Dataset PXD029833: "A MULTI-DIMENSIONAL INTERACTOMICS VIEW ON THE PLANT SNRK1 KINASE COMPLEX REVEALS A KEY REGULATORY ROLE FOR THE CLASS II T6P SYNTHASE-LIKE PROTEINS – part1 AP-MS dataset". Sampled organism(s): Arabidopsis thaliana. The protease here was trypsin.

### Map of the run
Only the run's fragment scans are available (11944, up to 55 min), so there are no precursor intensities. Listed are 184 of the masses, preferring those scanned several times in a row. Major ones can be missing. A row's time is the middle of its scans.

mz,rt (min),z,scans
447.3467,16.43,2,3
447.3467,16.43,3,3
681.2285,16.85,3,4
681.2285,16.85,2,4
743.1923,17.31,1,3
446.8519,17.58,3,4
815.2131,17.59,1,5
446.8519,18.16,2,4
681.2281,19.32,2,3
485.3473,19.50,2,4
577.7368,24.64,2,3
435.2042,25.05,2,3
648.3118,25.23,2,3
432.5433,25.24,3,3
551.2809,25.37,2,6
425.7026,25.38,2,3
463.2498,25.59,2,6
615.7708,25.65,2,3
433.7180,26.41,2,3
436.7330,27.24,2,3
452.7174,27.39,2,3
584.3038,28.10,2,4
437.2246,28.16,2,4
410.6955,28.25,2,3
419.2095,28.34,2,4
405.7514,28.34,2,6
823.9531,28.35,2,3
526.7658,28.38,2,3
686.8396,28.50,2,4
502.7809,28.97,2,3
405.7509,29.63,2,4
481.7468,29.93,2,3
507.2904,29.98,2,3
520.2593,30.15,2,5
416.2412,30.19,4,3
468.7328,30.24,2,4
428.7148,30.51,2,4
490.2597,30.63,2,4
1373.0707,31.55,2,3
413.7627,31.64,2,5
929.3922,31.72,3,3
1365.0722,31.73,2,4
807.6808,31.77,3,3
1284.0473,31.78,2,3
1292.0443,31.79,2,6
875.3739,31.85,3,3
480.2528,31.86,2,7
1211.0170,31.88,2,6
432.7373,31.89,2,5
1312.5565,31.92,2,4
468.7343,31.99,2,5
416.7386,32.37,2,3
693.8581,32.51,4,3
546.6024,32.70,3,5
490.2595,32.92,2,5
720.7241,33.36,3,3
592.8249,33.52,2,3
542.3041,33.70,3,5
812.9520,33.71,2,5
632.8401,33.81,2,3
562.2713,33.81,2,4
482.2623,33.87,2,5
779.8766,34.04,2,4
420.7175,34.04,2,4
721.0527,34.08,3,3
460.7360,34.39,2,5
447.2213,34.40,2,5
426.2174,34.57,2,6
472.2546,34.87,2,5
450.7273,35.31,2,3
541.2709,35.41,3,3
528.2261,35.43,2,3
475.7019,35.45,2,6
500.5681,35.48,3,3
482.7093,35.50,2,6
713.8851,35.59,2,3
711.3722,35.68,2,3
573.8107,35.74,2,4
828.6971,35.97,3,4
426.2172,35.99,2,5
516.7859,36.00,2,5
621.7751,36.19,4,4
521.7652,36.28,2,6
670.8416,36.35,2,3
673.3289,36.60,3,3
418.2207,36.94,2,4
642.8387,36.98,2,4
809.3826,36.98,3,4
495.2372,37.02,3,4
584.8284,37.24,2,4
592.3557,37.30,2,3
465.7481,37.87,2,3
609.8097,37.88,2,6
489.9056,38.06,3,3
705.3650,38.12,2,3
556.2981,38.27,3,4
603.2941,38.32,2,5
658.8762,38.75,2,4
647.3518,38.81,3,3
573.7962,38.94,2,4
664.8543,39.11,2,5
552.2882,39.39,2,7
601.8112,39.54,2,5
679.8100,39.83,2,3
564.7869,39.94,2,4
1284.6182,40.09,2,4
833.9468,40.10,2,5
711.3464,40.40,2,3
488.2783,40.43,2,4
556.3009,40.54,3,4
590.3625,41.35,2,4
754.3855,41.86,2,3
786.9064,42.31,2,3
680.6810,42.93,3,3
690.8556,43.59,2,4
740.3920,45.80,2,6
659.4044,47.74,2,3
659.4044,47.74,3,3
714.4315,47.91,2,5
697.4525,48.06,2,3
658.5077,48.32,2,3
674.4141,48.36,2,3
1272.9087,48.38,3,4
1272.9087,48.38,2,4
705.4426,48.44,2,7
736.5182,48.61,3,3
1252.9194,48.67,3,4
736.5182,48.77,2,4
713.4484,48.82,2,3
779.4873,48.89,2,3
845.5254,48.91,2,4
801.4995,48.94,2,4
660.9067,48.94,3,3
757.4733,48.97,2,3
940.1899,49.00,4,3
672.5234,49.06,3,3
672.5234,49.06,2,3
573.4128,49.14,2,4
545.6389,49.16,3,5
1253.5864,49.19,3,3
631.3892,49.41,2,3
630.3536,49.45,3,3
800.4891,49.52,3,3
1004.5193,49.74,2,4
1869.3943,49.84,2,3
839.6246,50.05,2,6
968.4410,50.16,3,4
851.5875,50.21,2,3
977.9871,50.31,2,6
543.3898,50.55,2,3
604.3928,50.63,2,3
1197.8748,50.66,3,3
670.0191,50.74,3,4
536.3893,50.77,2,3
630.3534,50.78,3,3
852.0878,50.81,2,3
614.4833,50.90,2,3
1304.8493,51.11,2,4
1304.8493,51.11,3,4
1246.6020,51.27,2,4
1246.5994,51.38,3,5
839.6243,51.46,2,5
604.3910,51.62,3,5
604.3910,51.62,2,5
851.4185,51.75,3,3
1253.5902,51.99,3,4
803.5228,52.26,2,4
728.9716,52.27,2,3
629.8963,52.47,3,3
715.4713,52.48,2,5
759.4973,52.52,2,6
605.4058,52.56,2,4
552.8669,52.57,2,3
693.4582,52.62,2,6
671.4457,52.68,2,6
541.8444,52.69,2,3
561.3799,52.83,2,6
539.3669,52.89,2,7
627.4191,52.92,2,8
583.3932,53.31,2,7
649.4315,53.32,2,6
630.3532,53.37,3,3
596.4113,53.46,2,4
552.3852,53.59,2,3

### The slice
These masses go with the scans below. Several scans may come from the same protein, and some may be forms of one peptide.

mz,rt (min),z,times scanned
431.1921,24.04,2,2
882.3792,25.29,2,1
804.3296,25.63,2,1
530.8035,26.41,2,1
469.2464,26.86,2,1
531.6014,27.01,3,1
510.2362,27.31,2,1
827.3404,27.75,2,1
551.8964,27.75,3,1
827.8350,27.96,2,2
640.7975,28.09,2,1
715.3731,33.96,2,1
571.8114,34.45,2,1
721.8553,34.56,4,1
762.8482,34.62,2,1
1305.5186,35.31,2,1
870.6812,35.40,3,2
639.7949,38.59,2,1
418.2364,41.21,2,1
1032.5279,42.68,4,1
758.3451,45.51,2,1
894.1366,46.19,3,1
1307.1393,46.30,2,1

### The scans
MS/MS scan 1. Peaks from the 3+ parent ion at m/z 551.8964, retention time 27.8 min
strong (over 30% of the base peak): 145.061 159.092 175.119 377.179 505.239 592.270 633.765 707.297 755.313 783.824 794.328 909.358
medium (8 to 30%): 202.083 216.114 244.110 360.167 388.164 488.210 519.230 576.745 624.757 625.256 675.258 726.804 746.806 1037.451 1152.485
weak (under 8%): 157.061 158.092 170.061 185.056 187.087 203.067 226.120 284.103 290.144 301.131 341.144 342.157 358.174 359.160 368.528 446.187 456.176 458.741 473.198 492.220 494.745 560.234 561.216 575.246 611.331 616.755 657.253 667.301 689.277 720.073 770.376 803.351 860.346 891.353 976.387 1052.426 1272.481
Peak labels: b2 (145.061); y1-NH3 (158.092); Imm-W (159.092); y1 (175.119); DS-H2O internal (185.056); b3 (202.083); DS internal (203.067); GW-CO internal (216.114); GW internal (244.110); y2 (290.144); WN internal (301.131); NDK internal (358.174); a4 (360.167); y3 (377.179); b4 (388.164); DKDS internal (446.187); NDKD internal (473.198); y4-NH3 (488.210); y4 (505.239); y9²⁺ (519.230); y5-NH3 (575.246); y10²⁺ (576.745); y5 (592.270); y11-H2O²⁺ (624.757); y11-NH3²⁺ (625.256); y11²⁺ (633.765); y6 (707.297); y12²⁺ (726.804); y13-NH3²⁺ (746.806); y13²⁺ (755.313); y14²⁺ (783.824); y7 (794.328); b8 (860.346); y8-H2O (891.353); y8 (909.358); y9 (1037.451); y10 (1152.485)
Potential peptides:
- SGGWNDKDSDSQSDR - 99%
Protein: Chorismate synthase (CBE1, Q56YR0)

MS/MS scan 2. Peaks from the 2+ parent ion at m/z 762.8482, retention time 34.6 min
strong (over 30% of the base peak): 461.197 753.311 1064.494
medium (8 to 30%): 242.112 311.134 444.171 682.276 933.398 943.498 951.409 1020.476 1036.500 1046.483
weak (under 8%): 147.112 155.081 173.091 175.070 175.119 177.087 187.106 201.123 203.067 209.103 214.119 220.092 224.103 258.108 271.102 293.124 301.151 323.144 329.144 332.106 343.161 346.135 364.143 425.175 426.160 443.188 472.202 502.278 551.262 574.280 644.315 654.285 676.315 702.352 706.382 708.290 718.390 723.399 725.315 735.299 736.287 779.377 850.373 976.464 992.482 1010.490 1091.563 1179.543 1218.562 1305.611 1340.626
Peak labels: PG internal (155.081); a2 (175.070); b2 (203.067); HA internal (209.103); VN internal (214.119); y2 (220.092); PGS-H2O internal (224.103); PGS internal (242.112); NHA internal (323.144); PGSS internal (329.144); b3 (332.106); EVN internal (343.161); y4-H2O (346.135); y4 (364.143); y5-H2O (443.188); y5-NH3 (444.171); y5 (461.197); y6 (574.280); a6 (654.285); b6 (682.276); a7 (725.315); b7-H2O (735.299); b7-NH3 (736.287); b7 (753.311); b8 (850.373); b9-H2O (933.398); b9 (951.409); a10 (1036.500); b10-H2O (1046.483); b10 (1064.494); b12 (1218.562); b13 (1305.611)
Potential peptides:
- SDEVNHAPTIPGSSN - 99%
Protein: Chorismate synthase (CBE1, Q56YR0)

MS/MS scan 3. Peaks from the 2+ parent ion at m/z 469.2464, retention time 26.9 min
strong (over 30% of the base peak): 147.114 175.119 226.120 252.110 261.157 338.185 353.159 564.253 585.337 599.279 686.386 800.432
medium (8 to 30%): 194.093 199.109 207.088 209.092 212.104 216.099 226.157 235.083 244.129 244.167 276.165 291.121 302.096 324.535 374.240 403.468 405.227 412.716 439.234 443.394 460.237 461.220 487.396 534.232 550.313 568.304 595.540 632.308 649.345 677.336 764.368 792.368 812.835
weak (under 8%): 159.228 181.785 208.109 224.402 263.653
Peak labels: y1 (147.114); TP internal (199.109); PN internal (212.104); NT internal (216.099); b2-NH3 (235.083); y2-NH3 (244.129); b2 (252.110); y2 (261.157); b3 (353.159); y3 (374.240); PNLN internal (439.234); p-H2O²⁺ (460.237); b5 (564.253); y5-NH3 (568.304); y5 (585.337); a6 (649.345); b6 (677.336); y6 (686.386); y7 (800.432)
Potential peptides:
- HNTPNLNK - 99%
Protein: Uncharacterized protein F12P21.4 (F12P21.4, Q9C756)

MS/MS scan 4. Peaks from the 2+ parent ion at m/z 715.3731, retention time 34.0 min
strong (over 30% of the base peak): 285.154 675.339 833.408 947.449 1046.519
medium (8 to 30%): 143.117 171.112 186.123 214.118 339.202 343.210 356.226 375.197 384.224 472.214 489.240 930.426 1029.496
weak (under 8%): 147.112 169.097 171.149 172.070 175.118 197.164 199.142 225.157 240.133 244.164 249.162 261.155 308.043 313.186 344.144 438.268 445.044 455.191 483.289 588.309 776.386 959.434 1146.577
Peak labels: a2 (143.117); y1 (147.112); b2 (171.112); VV-CO internal (171.149); NG internal (172.070); y2-H2O (186.123); VV internal (199.142); NV internal (214.118); y3 (261.155); b3 (285.154); NVV internal (313.186); a4 (356.226); y4 (375.197); b4 (384.224); y5-NH3 (472.214); b5 (483.289); y5 (489.240); y6 (588.309); y7 (675.339); y8 (776.386); y9 (833.408); y10-NH3 (930.426); y10 (947.449); y11-NH3 (1029.496); y11 (1046.519)
Potential peptides:
- GINVVNGTSVNNGGK - 99%
Protein: Chorismate synthase (CBE1, Q56YR0)

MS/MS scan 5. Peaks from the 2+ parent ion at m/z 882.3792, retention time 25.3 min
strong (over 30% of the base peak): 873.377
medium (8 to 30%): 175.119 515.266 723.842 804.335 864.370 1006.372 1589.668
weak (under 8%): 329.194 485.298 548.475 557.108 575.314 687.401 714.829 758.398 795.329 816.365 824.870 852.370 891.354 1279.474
Peak labels: y1 (175.119); y4 (485.298); y9²⁺ (515.266); y13-H2O²⁺ (714.829); y13²⁺ (723.842); y7 (758.398); b15²⁺ (795.329); y15-NH3²⁺ (816.365); y15²⁺ (824.870); p-H2O²⁺ (873.377); b8 (891.354); b9 (1006.372); b12 (1279.474); b15 (1589.668)
Potential peptides:
- DSDSQSDRDSGEPGRR - 90%
Protein: Chorismate synthase (CBE1, Q56YR0)

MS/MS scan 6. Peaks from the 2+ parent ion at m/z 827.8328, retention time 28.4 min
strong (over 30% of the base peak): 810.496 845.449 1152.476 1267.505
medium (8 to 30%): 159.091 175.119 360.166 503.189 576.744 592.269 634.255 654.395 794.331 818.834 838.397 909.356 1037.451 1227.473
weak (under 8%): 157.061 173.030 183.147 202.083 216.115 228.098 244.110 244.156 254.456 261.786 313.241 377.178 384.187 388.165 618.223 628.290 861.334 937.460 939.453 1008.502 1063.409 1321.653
Relative to scan 1, this peptide measures about 0.98 Da heavier. The peaks in common include that scan's y1, y3, y5, y7, y8, y9, y10 and y10²⁺. Shifted by that mass, divided by the ion's charge: scan 1's b8 to 861.334, y11²⁺ to 634.255.
Peak labels: Imm-W (159.091); y1 (175.119); b3 (202.083); GW-CO internal (216.115); GW internal (244.110); a4 (360.166); y3 (377.178); b4 (388.165); b5 (503.189); y10²⁺ (576.744); y5 (592.269); b6 (618.223); y11²⁺ (634.255); y7 (794.331); p-H2O²⁺ (818.834); b8 (861.334); y8 (909.356); y9 (1037.451); b10 (1063.409); y10 (1152.476); y11 (1267.505)
Potential peptides:
- SGGWN(deam)DKDSDSQSDR - 99%
Protein: Chorismate synthase (CBE1, Q56YR0)

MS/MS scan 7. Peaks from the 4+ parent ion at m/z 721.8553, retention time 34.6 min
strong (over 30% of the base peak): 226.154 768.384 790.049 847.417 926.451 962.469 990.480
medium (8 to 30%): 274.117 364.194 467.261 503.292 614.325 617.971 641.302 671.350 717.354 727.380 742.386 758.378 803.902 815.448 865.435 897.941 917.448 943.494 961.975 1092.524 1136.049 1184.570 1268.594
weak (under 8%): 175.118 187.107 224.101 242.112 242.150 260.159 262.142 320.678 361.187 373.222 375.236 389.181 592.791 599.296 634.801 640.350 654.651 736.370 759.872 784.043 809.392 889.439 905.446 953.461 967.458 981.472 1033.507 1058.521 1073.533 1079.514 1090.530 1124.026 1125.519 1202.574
Peak labels: y1 (175.118); PSG-H2O internal (224.101); PK internal (226.154); PSG internal (242.112); QL internal (242.150); b3-H2O (274.117); y5²⁺ (320.678); a4 (361.187); y6²⁺ (364.194); FPK internal (373.222); y3 (375.236); b4 (389.181); PKPSG internal (467.261); y4 (503.292); b6 (614.325); y17³⁺ (617.971); y11²⁺ (634.801); y5 (640.350); p-H2O⁴⁺ (717.354); y6 (727.380); b8 (758.378); y13-NH3²⁺ (759.872); y13²⁺ (768.384); y23³⁺ (790.049); y14²⁺ (803.902); y15²⁺ (847.417); y16²⁺ (897.941); b9 (905.446); y17-H2O²⁺ (917.448); y17²⁺ (926.451); y18-NH3²⁺ (953.461); y18²⁺ (961.975); b10 (962.469); y19-H2O²⁺ (981.472); y19²⁺ (990.480); b11 (1033.507); b22²⁺ (1079.514); b12 (1090.530); y21²⁺ (1092.524); y22²⁺ (1136.049); y23²⁺ (1184.570); y11 (1268.594)
Potential peptides:
- GSFPKPSGFGAGTSAPR(me)PQSNDSHQLSR - 85%
Protein: Chorismate synthase (CBE1, Q56YR0)

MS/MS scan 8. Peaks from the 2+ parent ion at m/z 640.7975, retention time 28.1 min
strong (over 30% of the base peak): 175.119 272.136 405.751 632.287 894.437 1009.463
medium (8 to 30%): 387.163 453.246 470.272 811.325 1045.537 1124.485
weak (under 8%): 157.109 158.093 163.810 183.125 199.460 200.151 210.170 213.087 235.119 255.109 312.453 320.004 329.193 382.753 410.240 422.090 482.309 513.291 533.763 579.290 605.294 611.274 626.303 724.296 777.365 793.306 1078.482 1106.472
Peak labels: y1-H2O (157.109); y1-NH3 (158.093); y1 (175.119); b2-NH3 (255.109); b2 (272.136); b3 (387.163); y4-NH3 (453.246); y4 (470.272); p-NH3²⁺ (632.287); b6 (724.296); b7-H2O (793.306); b7 (811.325); y8 (894.437); y9 (1009.463); a10 (1078.482); b10 (1106.472); y10 (1124.485)
Potential peptides:
- RN(deam)DYSSSPPTR - 99%
Protein: Chorismate synthase (CBE1, Q56YR0)

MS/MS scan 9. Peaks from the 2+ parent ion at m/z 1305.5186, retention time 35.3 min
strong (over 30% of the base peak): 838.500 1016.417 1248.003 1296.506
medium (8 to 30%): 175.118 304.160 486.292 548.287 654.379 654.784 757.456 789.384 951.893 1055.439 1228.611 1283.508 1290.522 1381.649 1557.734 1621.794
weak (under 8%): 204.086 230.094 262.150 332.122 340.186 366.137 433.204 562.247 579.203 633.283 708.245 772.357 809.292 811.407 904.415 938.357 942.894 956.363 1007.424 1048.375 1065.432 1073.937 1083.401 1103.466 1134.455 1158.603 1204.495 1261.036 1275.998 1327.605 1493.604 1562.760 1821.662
Peak labels: y1 (175.118); y2 (304.160); b3-H2O (332.122); y3 (433.204); y4 (562.247); b5 (579.203); y5 (633.283); y11²⁺ (654.784); b6 (708.245); y6-NH3 (772.357); y6 (789.384); b7 (809.292); y7 (904.415); b8-H2O (938.357); y17-H2O²⁺ (942.894); y17²⁺ (951.893); b8 (956.363); y18-H2O²⁺ (1007.424); y18²⁺ (1016.417); y19-NH3²⁺ (1065.432); y19²⁺ (1073.937); b10-NH3 (1083.401); y9-NH3 (1103.466); y21²⁺ (1204.495); y22²⁺ (1248.003); p-H2O²⁺ (1296.506); y13-NH3 (1493.604); b17 (1821.662)
Potential peptides:
- DSFNDETFGSSDSTSEDRAEEER - 99%
Protein: Chorismate synthase (CBE1, Q56YR0)

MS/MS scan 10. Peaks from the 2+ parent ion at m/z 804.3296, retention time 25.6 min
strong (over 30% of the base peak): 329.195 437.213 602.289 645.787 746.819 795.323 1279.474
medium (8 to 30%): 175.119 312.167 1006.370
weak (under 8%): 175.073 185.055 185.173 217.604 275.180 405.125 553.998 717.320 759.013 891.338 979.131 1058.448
Against scan 5, the neutral mass is about 156.10 Da lighter. The peaks in common include scan 5's b8, b9, b12 and y1. Shifted by that mass, divided by the ion's charge: scan 5's y4 to 329.195 (y3 here), y7 to 602.289 (y6 here), y9²⁺ to 437.213 (y8²⁺ here), y13²⁺ to 645.787 (y12²⁺ here), y15²⁺ to 746.819 (y14²⁺ here).
Peak labels: a2 (175.073); y1 (175.119); b2-H2O (185.055); y3-NH3 (312.167); y3 (329.195); b4 (405.125); y8²⁺ (437.213); y6 (602.289); y12²⁺ (645.787); y7 (717.320); y14²⁺ (746.819); p-H2O²⁺ (795.323); b8 (891.338); b9 (1006.370); y10-NH3 (1058.448); b12 (1279.474)
Potential peptides:
- DSDSQSDRDSGEPGR - 99%
Protein: Chorismate synthase (CBE1, Q56YR0)

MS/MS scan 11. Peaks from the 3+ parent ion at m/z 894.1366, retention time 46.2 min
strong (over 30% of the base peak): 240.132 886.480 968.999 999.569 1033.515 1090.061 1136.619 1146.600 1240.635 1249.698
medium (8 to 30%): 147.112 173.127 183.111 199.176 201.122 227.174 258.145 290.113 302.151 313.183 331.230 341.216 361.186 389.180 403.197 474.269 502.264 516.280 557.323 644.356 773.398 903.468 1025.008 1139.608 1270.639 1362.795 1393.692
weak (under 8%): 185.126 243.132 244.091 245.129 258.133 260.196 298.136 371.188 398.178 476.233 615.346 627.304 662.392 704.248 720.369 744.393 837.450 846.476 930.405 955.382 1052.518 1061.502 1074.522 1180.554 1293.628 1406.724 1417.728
Peak labels: y1 (147.112); a2 (173.127); b2-H2O (183.111); AL internal (185.126); b2 (201.122); LL internal (227.174); b3-H2O (240.132); LE internal (243.132); DQ internal (244.091); ML internal (245.129); b3 (258.145); y2 (260.196); TGM internal (290.113); PEA internal (298.136); GML internal (302.151); y3 (331.230); a4 (361.186); b4 (389.180); TGML internal (403.197); a5 (474.269); b5 (502.264); y5 (557.323); b6 (615.346); y6 (644.356); b7 (744.393); y7 (773.398); y15-NH3²⁺ (837.450); y8 (886.480); y16²⁺ (903.468); y17²⁺ (968.999); y9 (999.569); y18-NH3²⁺ (1025.008); y18²⁺ (1033.515); y19²⁺ (1090.061); y10 (1136.619); y20²⁺ (1146.600); y22²⁺ (1240.635); y11 (1249.698); y12 (1362.795)
Potential peptides:
- VTGMLLEMDQAEILHLLESPEALK - 99%
Protein: Polyadenylate-binding protein 5 (PAB5, Q05196)

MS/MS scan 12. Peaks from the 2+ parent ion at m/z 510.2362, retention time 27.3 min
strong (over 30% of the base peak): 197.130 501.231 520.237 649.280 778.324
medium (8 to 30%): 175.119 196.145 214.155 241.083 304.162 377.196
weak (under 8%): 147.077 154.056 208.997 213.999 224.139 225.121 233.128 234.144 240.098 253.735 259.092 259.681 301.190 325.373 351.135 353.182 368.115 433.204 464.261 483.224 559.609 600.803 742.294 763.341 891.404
Peak labels: y1 (175.119); a2 (214.155); b2-H2O (224.139); b2-NH3 (225.121); EE-H2O internal (241.083); EE internal (259.092); y2 (304.162); b3-H2O (353.182); y3 (433.204); p-H2O²⁺ (501.231); y4 (520.237); y5 (649.280); y6 (778.324); y7 (891.404)
Potential peptides:
- QIEESEER - 99%
Protein: Probable rRNA-processing protein EBP2 homolog (EBP2, Q9LUJ5)

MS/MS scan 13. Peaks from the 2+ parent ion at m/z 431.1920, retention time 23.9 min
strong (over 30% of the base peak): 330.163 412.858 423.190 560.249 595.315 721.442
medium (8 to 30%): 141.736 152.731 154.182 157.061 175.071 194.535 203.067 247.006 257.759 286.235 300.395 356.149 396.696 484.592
Peak labels: a2 (175.071); b2 (203.067); y5²⁺ (330.163); y3 (423.190); y4 (560.249)
Potential peptides:
- SDVHM(ox)EK - 95%
Protein: Probable rRNA-processing protein EBP2 homolog (EBP2, Q9LUJ5)

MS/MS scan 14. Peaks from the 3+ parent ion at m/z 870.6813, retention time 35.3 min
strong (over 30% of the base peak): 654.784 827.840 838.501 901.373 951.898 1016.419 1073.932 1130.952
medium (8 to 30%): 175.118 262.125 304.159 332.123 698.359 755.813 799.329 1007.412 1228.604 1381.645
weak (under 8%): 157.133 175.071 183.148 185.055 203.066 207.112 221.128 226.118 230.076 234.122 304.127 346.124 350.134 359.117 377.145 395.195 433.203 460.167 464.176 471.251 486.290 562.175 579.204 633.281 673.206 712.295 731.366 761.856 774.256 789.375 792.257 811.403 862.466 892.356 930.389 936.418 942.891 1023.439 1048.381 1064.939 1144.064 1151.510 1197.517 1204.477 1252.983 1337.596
Same neutral mass as scan 9, in a different charge state and at about the same time. The peaks in common include scan 9's y3, y5, y6, y11²⁺, y17²⁺, y18²⁺, y19²⁺ and y21²⁺.
Peak labels: a2 (175.071); y1 (175.118); b2-H2O (185.055); b2 (203.066); ND internal (230.076); y2 (304.159); b3-H2O (332.123); DET internal (346.124); b3 (350.134); NDE internal (359.117); FND internal (377.145); y6²⁺ (395.195); y3 (433.203); NDET internal (460.167); b4 (464.176); b5-NH3 (562.175); b5 (579.204); y5 (633.281); y11²⁺ (654.784); y12²⁺ (712.295); y13²⁺ (755.813); y6 (789.375); y14²⁺ (799.329); y15²⁺ (827.840); y16²⁺ (901.373); y17-H2O²⁺ (942.891); y17²⁺ (951.898); y18-H2O²⁺ (1007.412); y18²⁺ (1016.419); y19²⁺ (1073.932); y20²⁺ (1130.952); y21²⁺ (1204.477)
Potential peptides:
- DSFNDETFGSSDSTSEDRAEEER - 99%
Protein: Chorismate synthase (CBE1, Q56YR0)

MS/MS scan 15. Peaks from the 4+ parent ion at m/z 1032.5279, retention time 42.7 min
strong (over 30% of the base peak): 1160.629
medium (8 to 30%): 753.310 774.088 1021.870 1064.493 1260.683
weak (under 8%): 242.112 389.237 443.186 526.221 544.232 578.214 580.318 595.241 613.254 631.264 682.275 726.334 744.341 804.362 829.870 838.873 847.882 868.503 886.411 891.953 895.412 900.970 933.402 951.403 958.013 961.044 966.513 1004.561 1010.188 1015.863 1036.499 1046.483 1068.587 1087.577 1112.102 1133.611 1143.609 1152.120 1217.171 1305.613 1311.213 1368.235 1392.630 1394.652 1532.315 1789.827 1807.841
Peak labels: PGS internal (242.112); y3 (389.237); PGSSN internal (443.186); PGSSNT internal (544.232); y11²⁺ (580.318); b6 (682.275); b7 (753.310); y22³⁺ (774.088); b16²⁺ (804.362); b17-H2O²⁺ (838.873); b17²⁺ (847.882); y16²⁺ (868.503); b18-H2O²⁺ (895.412); b9-H2O (933.402); b9 (951.403); y18²⁺ (961.044); y19²⁺ (1004.561); y30³⁺ (1021.870); a10 (1036.499); b10-H2O (1046.483); b10 (1064.493); y20²⁺ (1068.587); y21²⁺ (1112.102); y22-NH3²⁺ (1152.120); y22²⁺ (1160.629); y23²⁺ (1217.171); y24²⁺ (1260.683); y25²⁺ (1311.213); y26²⁺ (1368.235); b14 (1392.630); b18-H2O (1789.827); b18 (1807.841)
Potential peptides:
- SDEVNHAPTIPGSSNTSLPSQSNAPR(me)PLVPPGFASTILEK - 35%
Protein: Chorismate synthase (CBE1, Q56YR0), if the peptide is right

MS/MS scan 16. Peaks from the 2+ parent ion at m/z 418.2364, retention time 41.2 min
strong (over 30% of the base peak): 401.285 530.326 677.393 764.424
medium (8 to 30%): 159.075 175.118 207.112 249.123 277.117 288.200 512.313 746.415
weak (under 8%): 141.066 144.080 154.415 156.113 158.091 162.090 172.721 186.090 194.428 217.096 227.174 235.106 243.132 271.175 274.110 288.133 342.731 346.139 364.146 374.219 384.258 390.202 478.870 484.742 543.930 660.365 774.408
Peak labels: b2-H2O (141.066); y1-NH3 (158.091); b2 (159.075); y1 (175.118); SF-CO internal (207.112); SF-H2O internal (217.096); LL internal (227.174); SF internal (235.106); EL internal (243.132); FE-CO internal (249.123); y2-NH3 (271.175); FE internal (277.117); b3-H2O (288.133); y2 (288.200); SFE-H2O internal (346.139); SFE internal (364.146); y3-NH3 (384.258); FEL internal (390.202); y3 (401.285); y4-H2O (512.313); y4 (530.326); y5-NH3 (660.365); y5 (677.393); y6-H2O (746.415); y6 (764.424)
Potential peptides:
- ASFELLR - 99%
Protein: Chorismate synthase (CBE1, Q56YR0)

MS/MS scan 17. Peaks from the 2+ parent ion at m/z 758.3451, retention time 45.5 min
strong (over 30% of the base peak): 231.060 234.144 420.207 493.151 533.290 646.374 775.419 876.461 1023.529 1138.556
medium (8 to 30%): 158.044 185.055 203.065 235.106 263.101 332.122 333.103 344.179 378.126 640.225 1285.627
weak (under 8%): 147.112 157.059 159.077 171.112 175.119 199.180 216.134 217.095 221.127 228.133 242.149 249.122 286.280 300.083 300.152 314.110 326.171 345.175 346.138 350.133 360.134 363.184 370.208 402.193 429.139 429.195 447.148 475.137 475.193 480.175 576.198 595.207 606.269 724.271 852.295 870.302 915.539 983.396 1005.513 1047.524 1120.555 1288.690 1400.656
Peak labels: y1 (147.112); LG internal (171.112); a2 (203.065); y2-H2O (216.134); FT-CO internal (221.127); b2 (231.060); y2 (234.144); DF-CO internal (235.106); FT internal (249.122); DF internal (263.101); LGE internal (300.152); TEL-H2O internal (326.171); TEL internal (344.179); y3-H2O (345.175); a3 (350.133); y3 (363.184); b3 (378.126); y4-H2O (402.193); y4 (420.207); b4-H2O (475.137); b4 (493.151); y5 (533.290); b5 (640.225); y6 (646.374); y7 (775.419); b7-H2O (852.295); b7 (870.302); y8 (876.461); b8 (983.396); y9-H2O (1005.513); y9 (1023.529); y10-H2O (1120.555); y10 (1138.556); y11 (1285.627); y12 (1400.656)
Potential peptides:
- N(deam)DFDFTELLGESK - 99%
Protein: Chorismate synthase (CBE1, Q56YR0)

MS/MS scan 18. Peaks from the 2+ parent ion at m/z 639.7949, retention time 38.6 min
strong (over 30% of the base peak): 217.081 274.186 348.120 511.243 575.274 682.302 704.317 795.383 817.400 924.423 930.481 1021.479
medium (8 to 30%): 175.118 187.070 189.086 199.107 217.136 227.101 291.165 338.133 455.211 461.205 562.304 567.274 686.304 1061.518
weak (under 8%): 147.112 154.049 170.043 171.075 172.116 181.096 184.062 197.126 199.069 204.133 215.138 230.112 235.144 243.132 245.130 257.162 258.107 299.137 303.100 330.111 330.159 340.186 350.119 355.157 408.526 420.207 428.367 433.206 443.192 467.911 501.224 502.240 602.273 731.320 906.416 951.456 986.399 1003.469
Peak labels: y1 (147.112); GE internal (187.070); ES-CO internal (189.086); ES-H2O internal (199.069); EP-CO internal (199.107); y2 (204.133); EL-CO internal (215.138); ES internal (217.081); EP internal (227.101); a3 (230.112); EL internal (243.132); b3 (258.107); y3 (291.165); PEL internal (340.186); b4 (355.157); y4 (420.207); PELD internal (455.211); y9-H2O²⁺ (502.240); y9²⁺ (511.243); y5 (567.274); y6 (682.302); PELDFE internal (731.320); y7 (795.383); y8-H2O (906.416); y8 (924.423); y9-H2O (1003.469); y9 (1021.479)
Potential peptides:
- AGEPELDFESGK - 99%
Protein: Probable rRNA-processing protein EBP2 homolog (EBP2, Q9LUJ5)

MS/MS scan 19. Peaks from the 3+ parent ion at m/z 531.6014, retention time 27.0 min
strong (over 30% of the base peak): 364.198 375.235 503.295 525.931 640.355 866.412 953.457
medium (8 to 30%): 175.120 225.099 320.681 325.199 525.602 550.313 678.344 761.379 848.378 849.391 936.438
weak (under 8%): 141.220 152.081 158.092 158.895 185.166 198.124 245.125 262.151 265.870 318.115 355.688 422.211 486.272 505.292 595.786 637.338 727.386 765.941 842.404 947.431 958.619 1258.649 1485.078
Compared with scan 7, the neutral mass is about 1291.61 Da lighter. The peaks in common include that scan's y1, y3, y4, y5, y5²⁺, y6 and y6²⁺.
Peak labels: y1-NH3 (158.092); y1 (175.120); SH internal (225.099); y2-NH3 (245.125); y2 (262.151); y5²⁺ (320.681); b3 (325.199); y6-NH3²⁺ (355.688); y6²⁺ (364.198); y3 (375.235); y4-NH3 (486.272); y4 (503.295); p-H2O³⁺ (525.602); p-NH3³⁺ (525.931); b5 (550.313); b6 (637.338); y5 (640.355); y6 (727.386); y13²⁺ (761.379); y7 (842.404); b8-NH3 (849.391); b8 (866.412); b9 (953.457)
Potential peptides:
- APRPQSNDSHQLSR - 99%
Protein: Chorismate synthase (CBE1, Q56YR0)

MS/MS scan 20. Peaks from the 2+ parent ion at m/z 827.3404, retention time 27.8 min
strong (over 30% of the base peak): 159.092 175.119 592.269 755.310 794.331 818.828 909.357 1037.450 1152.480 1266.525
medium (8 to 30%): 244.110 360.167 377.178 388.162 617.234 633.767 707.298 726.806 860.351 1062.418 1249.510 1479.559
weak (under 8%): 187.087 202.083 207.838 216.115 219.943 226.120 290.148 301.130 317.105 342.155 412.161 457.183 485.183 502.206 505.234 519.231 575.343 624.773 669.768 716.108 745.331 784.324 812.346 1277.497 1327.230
The same neutral mass as scan 1, at another charge and at about the same time. The peaks in common include scan 1's y7, y8, y9, y9²⁺, y10, y11²⁺, y12²⁺ and y13²⁺.
Peak labels: Imm-W (159.092); y1 (175.119); b3 (202.083); GW-CO internal (216.115); GW internal (244.110); y2 (290.148); WN internal (301.130); a4 (360.167); y3 (377.178); b4 (388.162); b5-NH3 (485.183); b5 (502.206); y4 (505.234); y9²⁺ (519.231); y5 (592.269); b6 (617.234); y11²⁺ (633.767); y6 (707.298); y12²⁺ (726.806); b7 (745.331); y13²⁺ (755.310); y7 (794.331); p-NH3²⁺ (818.828); b8 (860.351); y8 (909.357); y9 (1037.450); b10 (1062.418); y10 (1152.480); y11-NH3 (1249.510); y11 (1266.525); b12 (1277.497); b14 (1479.559)
Potential peptides:
- SGGWNDKDSDSQSDR - 99%
Protein: Chorismate synthase (CBE1, Q56YR0)

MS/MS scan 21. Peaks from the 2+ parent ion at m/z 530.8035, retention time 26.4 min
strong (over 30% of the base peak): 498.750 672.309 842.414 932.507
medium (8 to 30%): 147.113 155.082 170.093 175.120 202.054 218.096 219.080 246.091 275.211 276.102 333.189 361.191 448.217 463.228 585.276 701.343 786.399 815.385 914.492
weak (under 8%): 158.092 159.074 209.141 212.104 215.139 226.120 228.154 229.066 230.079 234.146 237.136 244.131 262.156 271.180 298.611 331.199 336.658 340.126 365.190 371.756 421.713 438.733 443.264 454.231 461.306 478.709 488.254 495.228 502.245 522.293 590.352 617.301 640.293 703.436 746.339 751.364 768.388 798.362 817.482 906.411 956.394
Peak labels: y1 (147.113); b2-H2O (226.120); b2 (244.131); y2 (275.211); b4-NH3 (454.231); y4 (461.306); p-NH3²⁺ (522.293); y5 (590.352); y6 (703.436); b7-H2O (768.388); b7 (786.399); y7 (817.482); b8 (914.492); y8 (932.507)
Potential peptides:
- KDNIESVKK - 99%
Protein: Probable rRNA-processing protein EBP2 homolog (EBP2, Q9LUJ5)
Another precursor seems to contribute: AM(ox)GISHDSAR, charge 2, m/z 530.74; its peaks: y1 (175.120); b2 (219.080); b3 (276.102); y3 (333.189); y4 (448.217); y5 (585.276); y6 (672.309); y8 (842.414)

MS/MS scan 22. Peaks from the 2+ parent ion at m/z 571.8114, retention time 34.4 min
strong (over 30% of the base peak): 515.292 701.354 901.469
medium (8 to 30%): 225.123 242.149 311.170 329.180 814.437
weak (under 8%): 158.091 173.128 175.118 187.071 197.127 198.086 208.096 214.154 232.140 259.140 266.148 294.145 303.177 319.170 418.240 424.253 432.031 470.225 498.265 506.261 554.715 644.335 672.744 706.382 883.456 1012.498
Peak labels: y1-NH3 (158.091); y1 (175.118); GE internal (187.071); a2 (214.154); b2-NH3 (225.123); b2 (242.149); b3-H2O (311.170); b3 (329.180); b4-H2O (424.253); y9-H2O²⁺ (506.261); y6 (701.354); y7 (814.437); y8-H2O (883.456); y8 (901.469); y9-NH3 (1012.498)
Potential peptides:
- IQSIDKPGER - 85%
Protein: ADP-ribosyl cyclase/cyclic ADP-ribose hydrolase (C24_LOCUS14591, A0A5S9XHL4)

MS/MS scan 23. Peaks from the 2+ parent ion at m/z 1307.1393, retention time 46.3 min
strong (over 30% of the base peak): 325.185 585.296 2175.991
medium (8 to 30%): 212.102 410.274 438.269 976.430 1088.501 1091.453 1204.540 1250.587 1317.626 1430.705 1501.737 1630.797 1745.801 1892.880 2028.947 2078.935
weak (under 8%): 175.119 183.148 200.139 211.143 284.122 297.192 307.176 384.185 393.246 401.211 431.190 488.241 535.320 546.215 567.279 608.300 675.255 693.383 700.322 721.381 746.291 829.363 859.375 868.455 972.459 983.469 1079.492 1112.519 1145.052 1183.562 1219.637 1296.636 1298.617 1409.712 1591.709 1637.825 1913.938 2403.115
Peak labels: y1 (175.119); a2 (183.148); b2 (211.143); PN internal (212.102); PGE internal (284.122); a3 (297.192); b3-H2O (307.176); b3 (325.185); y3-NH3 (384.185); y3 (401.211); a4 (410.274); PGEF internal (431.190); b4 (438.269); y4 (488.241); b5 (535.320); PGEFD internal (546.215); y5-H2O (567.279); y5 (585.296); PNLPGE internal (608.300); PGEFDE internal (675.255); a7 (693.383); y6 (700.322); b7 (721.381); y7 (829.363); b8 (868.455); y8 (976.430); b9 (983.469); y19-H2O²⁺ (1079.492); y19²⁺ (1088.501); y9 (1091.453); b10 (1112.519); y20²⁺ (1145.052); b11 (1183.562); y10 (1204.540); y22²⁺ (1250.587); b12 (1296.636); p-NH3²⁺ (1298.617); y11 (1317.626); b13 (1409.712); y12 (1430.705); y13 (1501.737); y14 (1630.797); b15 (1637.825); y15 (1745.801); y16 (1892.880); b17 (1913.938); b18 (2028.947); y18 (2078.935); y19 (2175.991); y21 (2403.115)
Potential peptides:
- LPNLPGEFDEALLLDFEDPSPER - 99%
Protein: Chorismate synthase (CBE1, Q56YR0)

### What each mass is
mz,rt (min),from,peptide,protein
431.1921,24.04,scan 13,SDVHM(ox)EK,EBP2
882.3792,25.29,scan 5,DSDSQSDRDSGEPGRR,CBE1
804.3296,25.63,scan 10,DSDSQSDRDSGEPGR,CBE1
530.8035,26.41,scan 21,KDNIESVKK,EBP2
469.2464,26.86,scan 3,HNTPNLNK,F12P21.4
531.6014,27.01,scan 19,APRPQSNDSHQLSR,CBE1
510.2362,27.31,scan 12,QIEESEER,EBP2
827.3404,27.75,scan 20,SGGWNDKDSDSQSDR,CBE1
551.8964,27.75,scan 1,SGGWNDKDSDSQSDR,CBE1
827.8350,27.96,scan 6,SGGWN(deam)DKDSDSQSDR,CBE1
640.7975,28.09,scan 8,RN(deam)DYSSSPPTR,CBE1
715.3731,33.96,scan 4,GINVVNGTSVNNGGK,CBE1
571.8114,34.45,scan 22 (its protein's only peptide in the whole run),IQSIDKPGER,ADP-ribosyl cyclase/cyclic ADP-ribose hydrolase (A0A5S9XHL4) (rests on one peptide)
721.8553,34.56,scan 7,GSFPKPSGFGAGTSAPR(me)PQSNDSHQLSR,CBE1
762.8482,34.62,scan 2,SDEVNHAPTIPGSSN,CBE1
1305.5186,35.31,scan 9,DSFNDETFGSSDSTSEDRAEEER,CBE1
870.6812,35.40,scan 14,DSFNDETFGSSDSTSEDRAEEER,CBE1
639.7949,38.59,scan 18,AGEPELDFESGK,EBP2
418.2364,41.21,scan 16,ASFELLR,CBE1
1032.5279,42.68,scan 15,SDEVNHAPTIPGSSNTSLPSQSNAPR(me)PLVPPGFASTILEK (only a guess),"CBE1, if the peptide is right"
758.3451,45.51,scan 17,N(deam)DFDFTELLGESK,CBE1
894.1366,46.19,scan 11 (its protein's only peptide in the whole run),VTGMLLEMDQAEILHLLESPEALK,PAB5 (rests on one peptide)
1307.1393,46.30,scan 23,LPNLPGEFDEALLLDFEDPSPER,CBE1

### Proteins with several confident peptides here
- Scans 1, 2, 4, 5, 6, 7, 8, 9, 10, 14, 16, 17, 19, 20 and 23: 12 peptides of Chorismate synthase (CBE1, Q56YR0). These scans cover residues 47-69, 83-93, 111-133, 154-181, 204-226, 230-236, 256-268, 277-291 and 338-352 of its 991 residues. Scan 15 may belong here too.
- Scans 12, 13, 18 and 21: 4 peptides of Probable rRNA-processing protein EBP2 homolog (EBP2, Q9LUJ5). These scans cover residues 132-138, 149-156, 182-190 and 204-215 of its 293 residues.